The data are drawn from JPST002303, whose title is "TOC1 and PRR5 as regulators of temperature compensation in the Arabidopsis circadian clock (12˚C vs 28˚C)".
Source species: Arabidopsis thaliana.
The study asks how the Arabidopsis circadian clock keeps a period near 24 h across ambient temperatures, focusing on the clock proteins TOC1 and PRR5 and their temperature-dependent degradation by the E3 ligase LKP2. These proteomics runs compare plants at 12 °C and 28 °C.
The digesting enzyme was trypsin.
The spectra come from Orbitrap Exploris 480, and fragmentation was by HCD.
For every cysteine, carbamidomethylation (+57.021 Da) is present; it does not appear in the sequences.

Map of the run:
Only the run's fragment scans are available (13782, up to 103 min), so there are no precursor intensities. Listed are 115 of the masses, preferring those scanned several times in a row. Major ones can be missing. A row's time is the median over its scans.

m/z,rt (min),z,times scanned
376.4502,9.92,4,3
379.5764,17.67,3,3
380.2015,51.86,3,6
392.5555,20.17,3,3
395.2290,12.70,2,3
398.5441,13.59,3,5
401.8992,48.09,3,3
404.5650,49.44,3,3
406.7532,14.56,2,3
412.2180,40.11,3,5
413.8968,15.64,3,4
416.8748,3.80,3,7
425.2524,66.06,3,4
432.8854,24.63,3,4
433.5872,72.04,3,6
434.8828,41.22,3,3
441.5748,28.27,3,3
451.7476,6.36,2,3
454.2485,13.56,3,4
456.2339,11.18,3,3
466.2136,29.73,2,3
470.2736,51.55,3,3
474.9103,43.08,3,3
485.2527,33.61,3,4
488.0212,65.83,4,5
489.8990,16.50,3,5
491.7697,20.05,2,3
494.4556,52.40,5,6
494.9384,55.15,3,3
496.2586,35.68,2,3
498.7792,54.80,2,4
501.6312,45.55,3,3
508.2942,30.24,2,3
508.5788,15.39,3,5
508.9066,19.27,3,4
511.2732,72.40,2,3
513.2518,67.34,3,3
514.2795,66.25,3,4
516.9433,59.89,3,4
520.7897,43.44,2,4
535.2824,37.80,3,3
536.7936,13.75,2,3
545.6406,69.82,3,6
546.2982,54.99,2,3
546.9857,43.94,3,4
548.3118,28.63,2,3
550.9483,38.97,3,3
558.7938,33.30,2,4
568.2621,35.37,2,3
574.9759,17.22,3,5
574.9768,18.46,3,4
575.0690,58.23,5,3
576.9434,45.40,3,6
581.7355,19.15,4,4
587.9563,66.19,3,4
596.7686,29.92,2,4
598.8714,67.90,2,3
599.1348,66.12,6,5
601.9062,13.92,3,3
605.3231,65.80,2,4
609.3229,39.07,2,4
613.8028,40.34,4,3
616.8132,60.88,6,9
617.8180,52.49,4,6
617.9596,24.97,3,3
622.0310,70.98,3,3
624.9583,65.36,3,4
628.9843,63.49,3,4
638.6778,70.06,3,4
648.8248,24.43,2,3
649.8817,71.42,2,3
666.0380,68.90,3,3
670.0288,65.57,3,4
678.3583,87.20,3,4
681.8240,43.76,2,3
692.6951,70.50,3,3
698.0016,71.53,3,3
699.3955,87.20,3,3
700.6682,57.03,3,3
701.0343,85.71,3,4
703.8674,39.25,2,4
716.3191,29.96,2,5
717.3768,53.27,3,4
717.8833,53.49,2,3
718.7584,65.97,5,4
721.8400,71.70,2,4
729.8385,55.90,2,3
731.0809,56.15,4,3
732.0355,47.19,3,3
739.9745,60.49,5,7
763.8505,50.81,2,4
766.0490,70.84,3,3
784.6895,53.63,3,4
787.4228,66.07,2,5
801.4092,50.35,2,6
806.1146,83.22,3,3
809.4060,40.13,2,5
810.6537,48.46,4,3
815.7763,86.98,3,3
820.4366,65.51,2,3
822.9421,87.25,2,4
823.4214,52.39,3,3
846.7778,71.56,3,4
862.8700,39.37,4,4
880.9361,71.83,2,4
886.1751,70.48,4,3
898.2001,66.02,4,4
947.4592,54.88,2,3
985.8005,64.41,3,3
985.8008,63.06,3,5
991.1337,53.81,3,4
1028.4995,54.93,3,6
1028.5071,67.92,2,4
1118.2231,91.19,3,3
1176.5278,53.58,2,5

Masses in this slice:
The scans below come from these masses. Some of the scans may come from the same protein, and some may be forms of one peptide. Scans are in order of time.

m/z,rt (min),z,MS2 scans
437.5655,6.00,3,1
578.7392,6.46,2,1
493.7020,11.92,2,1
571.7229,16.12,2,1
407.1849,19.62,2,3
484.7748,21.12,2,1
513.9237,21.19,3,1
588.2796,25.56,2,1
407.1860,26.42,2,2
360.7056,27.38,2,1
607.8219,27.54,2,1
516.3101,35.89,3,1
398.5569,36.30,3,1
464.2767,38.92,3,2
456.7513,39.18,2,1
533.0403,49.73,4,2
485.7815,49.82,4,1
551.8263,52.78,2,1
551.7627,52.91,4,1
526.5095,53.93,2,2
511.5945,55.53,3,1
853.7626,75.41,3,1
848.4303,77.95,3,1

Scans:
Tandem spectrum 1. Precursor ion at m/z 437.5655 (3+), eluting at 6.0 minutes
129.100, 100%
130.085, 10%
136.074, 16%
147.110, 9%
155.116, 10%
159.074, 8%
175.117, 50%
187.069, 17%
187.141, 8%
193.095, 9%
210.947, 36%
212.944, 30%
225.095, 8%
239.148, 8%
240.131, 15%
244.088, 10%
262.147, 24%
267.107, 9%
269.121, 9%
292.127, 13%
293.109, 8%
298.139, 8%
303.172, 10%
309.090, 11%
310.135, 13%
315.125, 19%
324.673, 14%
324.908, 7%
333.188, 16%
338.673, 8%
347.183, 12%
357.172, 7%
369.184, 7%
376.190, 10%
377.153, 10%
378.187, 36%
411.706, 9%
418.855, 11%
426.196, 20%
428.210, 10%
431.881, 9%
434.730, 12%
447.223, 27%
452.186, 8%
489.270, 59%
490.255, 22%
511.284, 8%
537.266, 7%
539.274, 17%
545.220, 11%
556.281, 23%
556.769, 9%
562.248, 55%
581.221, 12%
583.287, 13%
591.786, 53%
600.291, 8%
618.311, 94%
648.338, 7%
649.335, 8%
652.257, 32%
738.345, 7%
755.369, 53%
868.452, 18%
Matched peaks:
ion	m/z
y(1)	175.12
y(2)	303.17
y(4)	489.27
y(5)	618.31
y(6)	755.37
y(6) 2+	378.19
y(7)	868.45
y(7) 2+	434.73
y(10) 2+	591.79
b(6) 2+	347.18
b(7) 2+	411.71
y(6)-NH3	738.35
y(6)-H2O 2+	369.18
b(3)-NH3	298.14
b(4)-NH3	426.20
b(5)-NH3	539.27
b(6)-NH3 2+	338.67
prec-NH3 3+	431.88
int(AD-CO)	159.07
int(AD)	187.07
int(DQ)	244.09
int(HE)	267.11
int(ADQ)	315.13
int(DQL)	357.17
int(ADQL)	428.21
Interpretation: KADQLHESVQR
Conf.: very strong, 99%

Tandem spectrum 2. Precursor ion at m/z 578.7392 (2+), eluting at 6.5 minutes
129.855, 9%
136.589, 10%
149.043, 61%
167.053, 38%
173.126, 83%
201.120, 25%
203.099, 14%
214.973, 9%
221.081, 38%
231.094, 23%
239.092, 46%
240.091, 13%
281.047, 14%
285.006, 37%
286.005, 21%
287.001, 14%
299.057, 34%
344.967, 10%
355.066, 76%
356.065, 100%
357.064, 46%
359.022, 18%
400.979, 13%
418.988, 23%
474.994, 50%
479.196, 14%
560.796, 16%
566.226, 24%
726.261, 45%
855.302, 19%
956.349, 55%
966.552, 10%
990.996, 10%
Matched peaks:
ion	m/z
y(4)	479.20
y(5)	566.23
y(6)	726.26
y(7)	855.30
y(8)	956.35
b(2)	201.12
a(2)	173.13
Interpretation: SITECSSCGR
Conf.: very strong, 99%

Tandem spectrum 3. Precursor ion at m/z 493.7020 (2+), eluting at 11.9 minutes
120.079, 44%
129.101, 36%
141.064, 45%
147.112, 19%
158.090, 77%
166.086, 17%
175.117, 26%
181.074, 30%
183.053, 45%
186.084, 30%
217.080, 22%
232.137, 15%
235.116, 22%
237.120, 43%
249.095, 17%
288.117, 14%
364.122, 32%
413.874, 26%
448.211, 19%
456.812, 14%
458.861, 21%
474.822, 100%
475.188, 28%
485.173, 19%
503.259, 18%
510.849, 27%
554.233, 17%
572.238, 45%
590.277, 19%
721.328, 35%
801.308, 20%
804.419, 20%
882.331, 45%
Matched peaks:
ion	m/z
y(1)	166.09
y(4)	475.19
y(5)	572.24
y(7)	801.31
b(2)	186.08
y(5)-H2O	554.23
a(2)	158.09
imm(F)	120.08
Interpretation: NADNPHGDF
Conf.: very strong, 99%

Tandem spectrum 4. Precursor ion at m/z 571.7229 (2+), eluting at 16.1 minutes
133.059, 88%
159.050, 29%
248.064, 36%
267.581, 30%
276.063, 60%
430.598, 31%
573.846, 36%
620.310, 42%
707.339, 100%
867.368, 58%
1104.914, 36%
Matched peaks:
ion	m/z
y(5)	620.31
y(6)	707.34
y(7)	867.37
b(2)	276.06
Interpretation: DCCSATCLR
Conf.: strong, 90%

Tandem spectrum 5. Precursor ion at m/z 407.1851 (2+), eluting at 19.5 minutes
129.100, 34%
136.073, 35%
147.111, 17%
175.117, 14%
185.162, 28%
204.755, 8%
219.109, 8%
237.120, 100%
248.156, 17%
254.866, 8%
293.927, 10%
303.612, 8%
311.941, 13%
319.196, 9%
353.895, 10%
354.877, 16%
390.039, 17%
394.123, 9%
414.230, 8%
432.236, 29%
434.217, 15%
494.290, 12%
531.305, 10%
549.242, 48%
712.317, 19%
Matched peaks:
ion	m/z
y(1)	147.11
y(4)	434.22
y(5)	549.24
y(6)	712.32
a(2)	237.12
imm(Y)	136.07
Interpretation: TYDEASK
Conf.: very strong, 98%

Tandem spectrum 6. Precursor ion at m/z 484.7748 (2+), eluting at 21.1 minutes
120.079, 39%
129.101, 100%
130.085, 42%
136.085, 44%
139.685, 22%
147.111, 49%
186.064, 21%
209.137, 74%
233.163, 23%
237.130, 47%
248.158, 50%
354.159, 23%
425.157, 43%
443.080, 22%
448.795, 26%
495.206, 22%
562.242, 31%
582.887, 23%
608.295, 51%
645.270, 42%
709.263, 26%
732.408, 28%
Matched peaks:
ion	m/z
y(1)	147.11
y(2)	248.16
y(6)	732.41
b(2)	237.13
b(4)	495.21
b(5)	608.30
y(1)-H2O	129.10
y(1)-NH3	130.09
a(2)	209.14
Interpretation: HVEELLTK
Conf.: very strong, 98%

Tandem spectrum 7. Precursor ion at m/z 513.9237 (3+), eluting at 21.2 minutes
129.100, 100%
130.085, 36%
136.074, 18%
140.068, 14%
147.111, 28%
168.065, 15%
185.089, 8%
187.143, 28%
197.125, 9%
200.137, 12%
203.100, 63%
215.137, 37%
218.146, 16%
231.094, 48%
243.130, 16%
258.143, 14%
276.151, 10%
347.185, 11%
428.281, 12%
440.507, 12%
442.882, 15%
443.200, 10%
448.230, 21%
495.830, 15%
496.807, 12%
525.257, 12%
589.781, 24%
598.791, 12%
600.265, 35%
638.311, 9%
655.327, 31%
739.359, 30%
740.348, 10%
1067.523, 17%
Matched peaks:
ion	m/z
y(1)	147.11
y(2)	218.15
y(5)	638.31
y(6)	739.36
y(9)	1067.52
y(10) 2+	598.79
y(11) 2+	655.33
b(2)	231.09
y(1)-H2O	129.10
y(1)-NH3	130.09
y(2)-H2O	200.14
y(9)-H2O 2+	525.26
y(10)-H2O 2+	589.78
b(8)-NH3 2+	443.20
a(2)	203.10
int(EL-CO)	215.14
int(EL)	243.13
imm(Y)	136.07
Interpretation: TELEEAKTQEYAK
Conf.: very strong, 99%

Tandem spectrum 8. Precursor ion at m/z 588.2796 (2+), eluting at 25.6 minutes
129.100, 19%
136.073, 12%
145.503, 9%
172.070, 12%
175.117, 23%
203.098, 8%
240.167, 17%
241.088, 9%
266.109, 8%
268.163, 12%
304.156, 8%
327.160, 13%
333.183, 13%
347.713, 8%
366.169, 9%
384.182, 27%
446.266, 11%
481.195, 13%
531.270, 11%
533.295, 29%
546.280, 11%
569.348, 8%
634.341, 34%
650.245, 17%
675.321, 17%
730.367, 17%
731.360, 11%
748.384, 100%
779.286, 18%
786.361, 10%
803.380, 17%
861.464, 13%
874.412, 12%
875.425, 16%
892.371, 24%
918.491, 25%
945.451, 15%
Matched peaks:
ion	m/z
y(1)	175.12
y(2)	304.16
y(4)	546.28
y(5)	675.32
y(6)	803.38
y(7)	874.41
y(8)	945.45
y(6)-NH3	786.36
a(2)	203.10
Interpretation: ETAAQELEER
Conf.: very strong, 98%

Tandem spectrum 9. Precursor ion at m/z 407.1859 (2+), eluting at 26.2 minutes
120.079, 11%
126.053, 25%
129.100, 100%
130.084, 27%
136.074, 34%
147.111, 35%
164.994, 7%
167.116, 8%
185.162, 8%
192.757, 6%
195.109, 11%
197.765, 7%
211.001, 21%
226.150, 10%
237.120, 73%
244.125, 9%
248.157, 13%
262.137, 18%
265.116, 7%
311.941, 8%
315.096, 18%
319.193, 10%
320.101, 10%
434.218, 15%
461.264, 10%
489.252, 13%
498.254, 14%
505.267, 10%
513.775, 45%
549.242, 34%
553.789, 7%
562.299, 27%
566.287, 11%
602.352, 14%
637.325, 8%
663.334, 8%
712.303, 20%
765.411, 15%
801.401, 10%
Same precursor as scan 5, but 7 min later. Shared peaks include that scan's y(1), y(4), y(5) and y(6).
Matched peaks:
ion	m/z
y(1)	147.11
y(4)	434.22
y(5)	549.24
y(6)	712.30
b(2)	265.12
y(1)-H2O	129.10
y(1)-NH3	130.08
a(2)	237.12
imm(Y)	136.07
Interpretation: TYDEASK
Conf.: very strong, 98%

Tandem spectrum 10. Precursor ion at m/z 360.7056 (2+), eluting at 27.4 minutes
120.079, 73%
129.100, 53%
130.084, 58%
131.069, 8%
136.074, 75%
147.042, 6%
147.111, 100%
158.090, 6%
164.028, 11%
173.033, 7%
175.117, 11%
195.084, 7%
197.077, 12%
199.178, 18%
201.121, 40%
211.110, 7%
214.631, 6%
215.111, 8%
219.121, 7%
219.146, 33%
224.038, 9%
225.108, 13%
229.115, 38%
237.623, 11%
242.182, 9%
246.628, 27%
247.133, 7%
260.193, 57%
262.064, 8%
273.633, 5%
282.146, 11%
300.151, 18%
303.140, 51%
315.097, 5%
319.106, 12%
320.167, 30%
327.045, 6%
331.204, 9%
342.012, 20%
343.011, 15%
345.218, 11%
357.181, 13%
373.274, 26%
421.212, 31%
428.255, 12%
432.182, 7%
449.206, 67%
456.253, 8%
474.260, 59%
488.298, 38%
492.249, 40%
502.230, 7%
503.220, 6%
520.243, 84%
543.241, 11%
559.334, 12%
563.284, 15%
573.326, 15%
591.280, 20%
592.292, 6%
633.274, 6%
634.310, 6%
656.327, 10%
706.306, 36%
Matched peaks: nothing assigned
Interpretation: no peptide assigned

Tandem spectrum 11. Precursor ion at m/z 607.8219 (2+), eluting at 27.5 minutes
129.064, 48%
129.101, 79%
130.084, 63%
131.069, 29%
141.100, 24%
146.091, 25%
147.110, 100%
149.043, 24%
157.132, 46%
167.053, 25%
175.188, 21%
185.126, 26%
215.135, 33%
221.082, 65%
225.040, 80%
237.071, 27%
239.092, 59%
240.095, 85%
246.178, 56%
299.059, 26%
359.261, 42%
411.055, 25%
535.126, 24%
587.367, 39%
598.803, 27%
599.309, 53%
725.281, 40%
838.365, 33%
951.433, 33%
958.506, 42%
Matched peaks:
ion	m/z
y(1)	147.11
y(2)	246.18
y(3)	359.26
y(5)	587.37
y(8)	958.51
y(1)-H2O	129.10
y(1)-NH3	130.08
b(2)-NH3	240.10
b(6)-H2O	725.28
b(7)-H2O	838.37
b(8)-H2O	951.43
prec-H2O 2+	598.80
Interpretation: QQENQDLLVK
Conf.: very strong, 99%

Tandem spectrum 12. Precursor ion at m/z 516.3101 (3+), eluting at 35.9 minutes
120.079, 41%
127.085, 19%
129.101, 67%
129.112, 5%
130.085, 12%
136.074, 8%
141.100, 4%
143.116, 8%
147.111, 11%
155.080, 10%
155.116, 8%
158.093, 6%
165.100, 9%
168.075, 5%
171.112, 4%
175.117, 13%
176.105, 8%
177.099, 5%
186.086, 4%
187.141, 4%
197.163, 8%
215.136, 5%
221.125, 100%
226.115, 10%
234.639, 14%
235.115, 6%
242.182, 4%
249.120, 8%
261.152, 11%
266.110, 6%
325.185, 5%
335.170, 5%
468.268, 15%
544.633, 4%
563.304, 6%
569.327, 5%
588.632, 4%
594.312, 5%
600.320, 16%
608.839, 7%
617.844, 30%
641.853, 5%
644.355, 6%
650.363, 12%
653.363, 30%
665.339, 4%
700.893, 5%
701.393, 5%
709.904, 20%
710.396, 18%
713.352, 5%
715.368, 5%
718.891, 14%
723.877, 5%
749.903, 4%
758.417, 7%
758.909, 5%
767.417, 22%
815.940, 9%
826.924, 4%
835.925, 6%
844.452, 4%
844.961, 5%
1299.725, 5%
Matched peaks:
ion	m/z
y(1)	175.12
y(3)	468.27
y(3) 2+	234.64
y(10) 2+	569.33
y(11) 2+	617.84
y(12) 2+	653.36
y(13) 2+	709.90
b(2)	242.18
y(1)-NH3	158.09
y(5)-NH3	665.34
y(11)-H2O 2+	608.84
y(12)-H2O 2+	644.36
y(13)-H2O 2+	700.89
y(13)-NH3 2+	701.39
imm(R)	129.11
Interpretation: KLAPTIGIAVDHRR
Conf.: strong, 90%

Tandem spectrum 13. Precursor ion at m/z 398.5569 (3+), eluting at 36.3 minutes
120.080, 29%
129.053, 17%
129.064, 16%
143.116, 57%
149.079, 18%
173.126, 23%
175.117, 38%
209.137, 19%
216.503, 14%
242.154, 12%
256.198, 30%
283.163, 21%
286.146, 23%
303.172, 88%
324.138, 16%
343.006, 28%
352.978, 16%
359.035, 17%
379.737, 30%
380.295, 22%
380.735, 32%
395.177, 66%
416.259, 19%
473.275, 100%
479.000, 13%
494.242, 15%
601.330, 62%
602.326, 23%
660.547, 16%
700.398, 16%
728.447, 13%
Matched peaks:
ion	m/z
y(1)	175.12
y(2)	303.17
y(3)	416.26
y(4)	473.28
y(6)	601.33
y(7)	700.40
b(3)	395.18
b(4)	494.24
y(2)-NH3	286.15
int(GA)	129.06
int(WH)	324.14
Interpretation: AWHVVGAGLQR
Conf.: very strong, 99%

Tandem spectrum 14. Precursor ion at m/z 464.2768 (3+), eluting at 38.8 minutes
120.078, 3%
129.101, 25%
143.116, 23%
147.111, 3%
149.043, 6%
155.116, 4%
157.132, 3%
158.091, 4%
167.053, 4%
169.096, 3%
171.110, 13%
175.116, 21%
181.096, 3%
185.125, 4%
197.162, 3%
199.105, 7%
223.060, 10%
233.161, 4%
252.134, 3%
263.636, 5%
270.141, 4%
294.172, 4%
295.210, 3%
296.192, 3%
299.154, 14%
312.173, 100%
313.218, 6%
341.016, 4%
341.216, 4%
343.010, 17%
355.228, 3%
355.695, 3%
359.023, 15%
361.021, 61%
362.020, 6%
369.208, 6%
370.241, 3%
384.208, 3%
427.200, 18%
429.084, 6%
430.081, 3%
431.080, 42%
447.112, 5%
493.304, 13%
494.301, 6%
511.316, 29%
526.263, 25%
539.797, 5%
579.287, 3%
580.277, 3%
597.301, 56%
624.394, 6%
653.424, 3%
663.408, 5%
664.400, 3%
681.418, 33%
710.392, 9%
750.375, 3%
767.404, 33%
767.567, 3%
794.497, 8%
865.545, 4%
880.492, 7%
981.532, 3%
Compared with scan 12, the neutral mass is about 156.10 Da lighter. Shared peaks include scan 12's y(1). Shifted by that mass, divided by the ion's charge: scan 12's y(3) to 312.17 (y(2) here), y(11) 2+ to 539.80 (y(10) 2+ here).
Matched peaks:
ion	m/z
y(1)	175.12
y(2)	312.17
y(3)	427.20
y(4)	526.26
y(4) 2+	263.64
y(5)	597.30
y(5) 2+	299.15
y(6)	710.39
y(6) 2+	355.70
y(7)	767.40
y(7) 2+	384.21
y(8)	880.49
y(9)	981.53
y(10) 2+	539.80
b(3)	313.22
b(5)	511.32
b(6)	624.39
b(7)	681.42
b(7) 2+	341.22
b(8)	794.50
b(9)	865.55
y(1)-NH3	158.09
y(5)-H2O	579.29
y(5)-NH3	580.28
y(7)-NH3	750.38
b(3)-H2O	295.21
b(3)-NH3	296.19
b(5)-H2O	493.30
b(7)-H2O	663.41
b(7)-NH3	664.40
a(7)	653.42
int(IG-CO)	143.12
int(LA-CO)	157.13
int(AP)	169.10
int(IG)	171.11
int(PT-H2O)	181.10
int(LA)	185.13
int(PT)	199.11
int(APT)	270.14
int(IGIA)	355.23
int(PTIG)	369.21
Interpretation: KLAPTIGIAVDHR
Conf.: very strong, 99%

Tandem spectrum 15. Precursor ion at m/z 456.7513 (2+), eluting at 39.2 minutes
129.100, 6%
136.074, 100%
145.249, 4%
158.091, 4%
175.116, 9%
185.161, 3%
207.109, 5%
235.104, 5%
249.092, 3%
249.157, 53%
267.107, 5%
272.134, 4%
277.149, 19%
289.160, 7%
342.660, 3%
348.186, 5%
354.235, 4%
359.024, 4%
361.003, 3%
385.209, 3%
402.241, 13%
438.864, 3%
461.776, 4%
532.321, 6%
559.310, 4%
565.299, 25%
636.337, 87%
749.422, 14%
Matched peaks:
ion	m/z
y(1)	175.12
y(3)	289.16
y(4)	402.24
y(5)	565.30
y(6)	636.34
y(7)	749.42
b(2)	277.15
b(3)	348.19
y(1)-NH3	158.09
y(3)-NH3	272.13
y(4)-NH3	385.21
a(2)	249.16
int(AY-CO)	207.11
int(AY)	235.10
imm(Y)	136.07
Interpretation: YLAYLGGR
Conf.: very strong, 99%

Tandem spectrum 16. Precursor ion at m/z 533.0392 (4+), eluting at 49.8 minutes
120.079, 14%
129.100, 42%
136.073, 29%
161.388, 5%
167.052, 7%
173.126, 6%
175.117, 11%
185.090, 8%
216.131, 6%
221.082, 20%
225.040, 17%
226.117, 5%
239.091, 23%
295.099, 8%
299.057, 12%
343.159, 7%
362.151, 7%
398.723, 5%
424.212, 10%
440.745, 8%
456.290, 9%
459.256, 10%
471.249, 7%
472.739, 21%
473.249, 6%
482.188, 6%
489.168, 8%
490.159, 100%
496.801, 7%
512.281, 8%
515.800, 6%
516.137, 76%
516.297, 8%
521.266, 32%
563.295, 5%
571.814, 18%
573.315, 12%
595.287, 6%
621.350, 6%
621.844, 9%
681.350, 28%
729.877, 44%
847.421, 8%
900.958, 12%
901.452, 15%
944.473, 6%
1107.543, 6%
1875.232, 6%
Matched peaks:
ion	m/z
y(1)	175.12
y(4)	456.29
y(9) 2+	515.80
y(10) 2+	573.32
y(12) 2+	681.35
y(13) 2+	729.88
y(17) 2+	900.96
a(2)	173.13
imm(F)	120.08
y(17) 2+ isotope	901.45
Interpretation: ISKPSSAPSEDRIFASPLAR
Conf.: strong, 90%

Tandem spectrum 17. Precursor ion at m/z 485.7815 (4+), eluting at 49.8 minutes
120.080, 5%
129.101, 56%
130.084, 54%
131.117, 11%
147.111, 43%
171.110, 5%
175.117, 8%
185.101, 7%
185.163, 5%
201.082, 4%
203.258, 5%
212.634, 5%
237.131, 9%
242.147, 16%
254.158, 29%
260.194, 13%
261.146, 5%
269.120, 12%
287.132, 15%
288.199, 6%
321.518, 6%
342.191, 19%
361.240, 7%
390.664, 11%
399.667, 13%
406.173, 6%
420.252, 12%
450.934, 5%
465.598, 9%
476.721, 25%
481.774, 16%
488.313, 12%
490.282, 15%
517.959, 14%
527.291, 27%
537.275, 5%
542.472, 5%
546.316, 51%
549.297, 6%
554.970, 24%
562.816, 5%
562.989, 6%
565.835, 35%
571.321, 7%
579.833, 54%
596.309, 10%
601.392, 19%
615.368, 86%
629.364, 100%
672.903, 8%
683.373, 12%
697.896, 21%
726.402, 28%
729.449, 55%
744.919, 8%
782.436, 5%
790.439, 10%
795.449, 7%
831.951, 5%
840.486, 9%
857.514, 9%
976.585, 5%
Matched peaks:
ion	m/z
y(1)	147.11
y(2)	260.19
y(3)	361.24
y(5)	546.32
y(6)	683.37
y(6) 2+	342.19
y(7)	782.44
y(12) 2+	672.90
y(14) 2+	744.92
y(15) 2+	795.45
y(16) 3+	562.99
b(2)	254.16
b(6)	596.31
b(9) 2+	481.77
b(9) 3+	321.52
b(11) 2+	579.83
b(12) 2+	629.36
b(13) 2+	697.90
b(13) 3+	465.60
b(14) 2+	726.40
b(15) 2+	790.44
b(15) 3+	527.29
y(1)-H2O	129.10
y(1)-NH3	130.08
y(11)-H2O 2+	615.37
b(2)-NH3	237.13
b(11)-NH3 2+	571.32
b(16)-H2O 2+	831.95
int(GQT-H2O)	269.12
int(GQT)	287.13
Interpretation: PRPTSGPLRPVVHGQTLK
Conf.: strong, 90%

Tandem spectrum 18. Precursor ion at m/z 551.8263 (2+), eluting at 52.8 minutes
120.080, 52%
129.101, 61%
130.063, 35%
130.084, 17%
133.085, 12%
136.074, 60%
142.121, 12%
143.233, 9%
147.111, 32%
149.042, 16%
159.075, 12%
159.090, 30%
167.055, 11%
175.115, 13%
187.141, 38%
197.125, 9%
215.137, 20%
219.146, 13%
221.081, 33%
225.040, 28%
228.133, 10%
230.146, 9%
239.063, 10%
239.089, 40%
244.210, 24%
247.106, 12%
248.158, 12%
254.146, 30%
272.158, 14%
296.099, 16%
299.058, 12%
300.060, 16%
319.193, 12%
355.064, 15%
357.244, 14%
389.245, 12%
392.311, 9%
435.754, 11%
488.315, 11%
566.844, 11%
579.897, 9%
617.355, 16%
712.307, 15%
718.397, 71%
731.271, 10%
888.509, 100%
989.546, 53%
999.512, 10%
Matched peaks:
ion	m/z
y(1)	175.12
y(3)	389.25
y(4)	488.32
y(5)	617.36
y(6)	718.40
y(8)	888.51
y(9)	989.55
b(2)	215.14
b(3)	272.16
y(8)-H2O 2+	435.75
b(2)-H2O	197.13
b(3)-H2O	254.15
a(2)	187.14
Interpretation: ITGLTEVTLR
Conf.: very strong, 99%

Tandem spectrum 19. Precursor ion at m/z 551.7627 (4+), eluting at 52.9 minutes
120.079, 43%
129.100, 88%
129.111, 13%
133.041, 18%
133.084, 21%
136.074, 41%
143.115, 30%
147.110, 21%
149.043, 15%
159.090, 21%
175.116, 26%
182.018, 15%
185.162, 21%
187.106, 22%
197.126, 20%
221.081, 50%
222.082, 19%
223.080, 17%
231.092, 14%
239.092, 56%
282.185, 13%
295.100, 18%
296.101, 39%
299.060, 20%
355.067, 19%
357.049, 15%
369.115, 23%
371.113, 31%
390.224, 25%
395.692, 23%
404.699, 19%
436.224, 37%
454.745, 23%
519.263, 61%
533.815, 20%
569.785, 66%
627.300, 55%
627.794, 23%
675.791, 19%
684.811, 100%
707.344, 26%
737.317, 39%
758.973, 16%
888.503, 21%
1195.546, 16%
Matched peaks:
ion	m/z
y(1)	175.12
y(6) 2+	390.22
y(7) 2+	454.75
y(8) 2+	519.26
y(9) 2+	569.79
y(10) 2+	627.30
y(11) 2+	684.81
b(6)	737.32
a(1)	133.04
a(2)	296.10
imm(R)	129.11
imm(Y)	136.07
Interpretation: CYKLDGVDDTEEYLATRR
Conf.: strong, 90%

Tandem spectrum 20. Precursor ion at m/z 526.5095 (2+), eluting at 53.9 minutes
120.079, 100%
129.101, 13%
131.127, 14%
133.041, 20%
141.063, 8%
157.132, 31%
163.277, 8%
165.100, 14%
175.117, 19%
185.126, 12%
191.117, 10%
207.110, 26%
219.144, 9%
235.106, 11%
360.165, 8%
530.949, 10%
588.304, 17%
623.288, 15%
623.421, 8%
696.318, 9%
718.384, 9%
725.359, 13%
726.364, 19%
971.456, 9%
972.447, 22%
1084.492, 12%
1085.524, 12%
Matched peaks: nothing assigned
Interpretation: unassigned

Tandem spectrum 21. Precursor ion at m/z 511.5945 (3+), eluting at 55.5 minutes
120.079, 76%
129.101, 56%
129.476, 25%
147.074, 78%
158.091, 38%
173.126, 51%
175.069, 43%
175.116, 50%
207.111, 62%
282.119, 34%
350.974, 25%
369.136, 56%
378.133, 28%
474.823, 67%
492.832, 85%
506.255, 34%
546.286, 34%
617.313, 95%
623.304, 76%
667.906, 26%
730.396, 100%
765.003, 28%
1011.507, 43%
Matched peaks:
ion	m/z
y(1)	175.12
y(5)	617.31
y(6)	730.40
y(9)	1011.51
y(9) 2+	506.26
y(11) 2+	623.30
b(2)	175.07
y(1)-NH3	158.09
a(2)	147.07
imm(F)	120.08
Interpretation: SSLSFSGHLAELER
Conf.: strong, 90%

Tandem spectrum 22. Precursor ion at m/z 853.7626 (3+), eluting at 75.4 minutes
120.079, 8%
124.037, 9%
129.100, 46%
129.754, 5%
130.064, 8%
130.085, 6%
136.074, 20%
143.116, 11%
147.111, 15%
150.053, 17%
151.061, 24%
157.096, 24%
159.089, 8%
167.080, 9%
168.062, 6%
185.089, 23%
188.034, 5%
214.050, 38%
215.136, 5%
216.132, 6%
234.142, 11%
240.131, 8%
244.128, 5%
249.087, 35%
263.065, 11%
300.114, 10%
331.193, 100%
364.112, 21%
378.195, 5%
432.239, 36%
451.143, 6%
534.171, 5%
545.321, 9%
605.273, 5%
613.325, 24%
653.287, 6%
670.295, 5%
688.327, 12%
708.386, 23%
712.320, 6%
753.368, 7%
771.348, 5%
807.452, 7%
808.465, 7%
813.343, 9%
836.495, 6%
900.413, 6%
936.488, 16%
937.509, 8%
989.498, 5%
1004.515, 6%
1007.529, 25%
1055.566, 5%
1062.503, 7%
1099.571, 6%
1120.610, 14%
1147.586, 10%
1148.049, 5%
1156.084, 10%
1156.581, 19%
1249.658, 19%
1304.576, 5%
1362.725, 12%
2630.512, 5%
Matched peaks:
ion	m/z
y(1)	147.11
y(2)	234.14
y(3)	331.19
y(4)	432.24
y(5)	545.32
y(6)	708.39
y(7)	807.45
y(8)	936.49
y(9)	1007.53
y(10)	1120.61
y(11)	1249.66
y(12)	1362.73
y(21) 2+	1156.08
b(2)	249.09
b(3)	364.11
b(4)	451.14
y(1)-H2O	129.10
y(1)-NH3	130.09
y(2)-H2O	216.13
y(3)-H2O 2+	157.10
b(2)-CH4SO	185.09
b(3)-CH4SO	300.11
int(LT)	215.14
int(M(ox)D)	263.07
int(YLT)	378.20
imm(Y)	136.07
y(21) 2+ isotope	1156.58
Interpretation: TM(ox)DSTSLTSEKLELAEVYLTPSK
Conf.: very strong, 99%

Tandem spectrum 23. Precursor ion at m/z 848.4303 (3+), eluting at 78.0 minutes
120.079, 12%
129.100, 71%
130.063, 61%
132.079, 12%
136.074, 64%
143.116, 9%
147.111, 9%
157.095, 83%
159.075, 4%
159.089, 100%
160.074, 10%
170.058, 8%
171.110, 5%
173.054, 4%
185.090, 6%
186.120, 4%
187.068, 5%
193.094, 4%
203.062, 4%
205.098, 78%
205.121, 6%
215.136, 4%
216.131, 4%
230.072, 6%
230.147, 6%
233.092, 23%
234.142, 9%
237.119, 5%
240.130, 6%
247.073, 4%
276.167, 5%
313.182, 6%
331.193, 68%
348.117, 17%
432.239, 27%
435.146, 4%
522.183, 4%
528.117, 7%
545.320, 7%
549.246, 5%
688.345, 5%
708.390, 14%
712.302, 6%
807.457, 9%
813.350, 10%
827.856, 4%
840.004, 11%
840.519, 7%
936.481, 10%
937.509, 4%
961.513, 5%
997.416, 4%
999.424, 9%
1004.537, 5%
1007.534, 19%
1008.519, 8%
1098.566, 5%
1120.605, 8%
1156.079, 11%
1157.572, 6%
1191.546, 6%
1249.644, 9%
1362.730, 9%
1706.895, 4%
Compared with scan 22, the neutral mass is about 16.00 Da lighter. Shared peaks include that scan's y(6), y(7), y(8), y(9), y(10), y(11), y(12) and y(21) 2+. Shifted by that mass: that scan's b(2) to 233.09, b(3) to 348.12, b(4) to 435.15.
Matched peaks:
ion	m/z
y(1)	147.11
y(2)	234.14
y(3)	331.19
y(4)	432.24
y(5)	545.32
y(6)	708.39
y(7)	807.46
y(8)	936.48
y(9)	1007.53
y(10)	1120.61
y(11)	1249.64
y(12)	1362.73
y(15)	1706.90
y(18) 2+	1004.54
y(20) 2+	1098.57
y(21) 2+	1156.08
b(2)	233.09
b(3)	348.12
b(4)	435.15
y(1)-H2O	129.10
y(2)-H2O	216.13
y(3)-H2O	313.18
y(3)-H2O 2+	157.10
a(2)	205.10
int(PS)	185.09
int(DS)	203.06
int(LT)	215.14
int(MD)	247.07
imm(Y)	136.07
Interpretation: TMDSTSLTSEKLELAEVYLTPSK
Conf.: very strong, 99%

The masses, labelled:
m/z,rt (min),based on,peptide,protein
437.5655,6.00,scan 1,KADQLHESVQR,XI-K
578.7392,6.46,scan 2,SITECSSCGR,PBRP1
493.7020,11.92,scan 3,NADNPHGDF,PBRP1
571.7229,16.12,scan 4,DCCSATCLR,PBRP1
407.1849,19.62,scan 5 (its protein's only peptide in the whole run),TYDEASK,non-specific serine/threonine protein kinase (A0A7G2FI20) (rests on one peptide)
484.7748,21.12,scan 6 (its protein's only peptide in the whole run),HVEELLTK,SNL3 (rests on one peptide)
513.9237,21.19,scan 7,TELEEAKTQEYAK,XI-K
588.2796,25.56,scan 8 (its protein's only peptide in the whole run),ETAAQELEER,RING-type E3 ubiquitin transferase (Q8LG38) (rests on one peptide)
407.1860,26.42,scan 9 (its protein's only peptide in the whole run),TYDEASK,non-specific serine/threonine protein kinase (A0A7G2FI20) (rests on one peptide)
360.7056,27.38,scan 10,not assigned,-
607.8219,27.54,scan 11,QQENQDLLVK,XI-K
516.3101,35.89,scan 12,KLAPTIGIAVDHRR,RPL13B
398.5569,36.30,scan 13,AWHVVGAGLQR,OBGL
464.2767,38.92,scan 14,KLAPTIGIAVDHR,RPL13B
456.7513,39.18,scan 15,YLAYLGGR,XI-K (or a close relative)
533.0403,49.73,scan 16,ISKPSSAPSEDRIFASPLAR,At3g13930
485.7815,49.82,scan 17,PRPTSGPLRPVVHGQTLK,RPL13B (or a close relative)
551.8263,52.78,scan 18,ITGLTEVTLR,PBRP1
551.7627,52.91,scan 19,CYKLDGVDDTEEYLATRR,XI-K
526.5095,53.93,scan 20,not assigned,-
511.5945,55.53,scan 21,SSLSFSGHLAELER,PBRP1
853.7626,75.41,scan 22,TM(ox)DSTSLTSEKLELAEVYLTPSK,PAC1
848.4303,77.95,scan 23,TMDSTSLTSEKLELAEVYLTPSK,PAC1

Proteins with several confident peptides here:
- Scans 1, 7, 11, 15 and 19: 5 peptides of Myosin-17 (XI-K, F4K5J1). These scans cover residues 172-179, 287-304, 913-925, 1023-1033 and 1112-1121 of its 1531 residues. 1 of the peptides could also come from a close relative.
- Scans 2, 3, 4, 18 and 21: 5 peptides of Plant-specific TFIIB-related protein 1 (PBRP1, O23215). These scans cover residues 21-30, 97-110, 160-168, 295-304 and 495-503 of its 503 residues.
- Scans 12, 14 and 17: 3 peptides of Large ribosomal subunit protein eL13z (RPL13B, P41127). These scans cover residues 46-63 and 87-100 of its 206 residues. 1 of the peptides could also come from a close relative.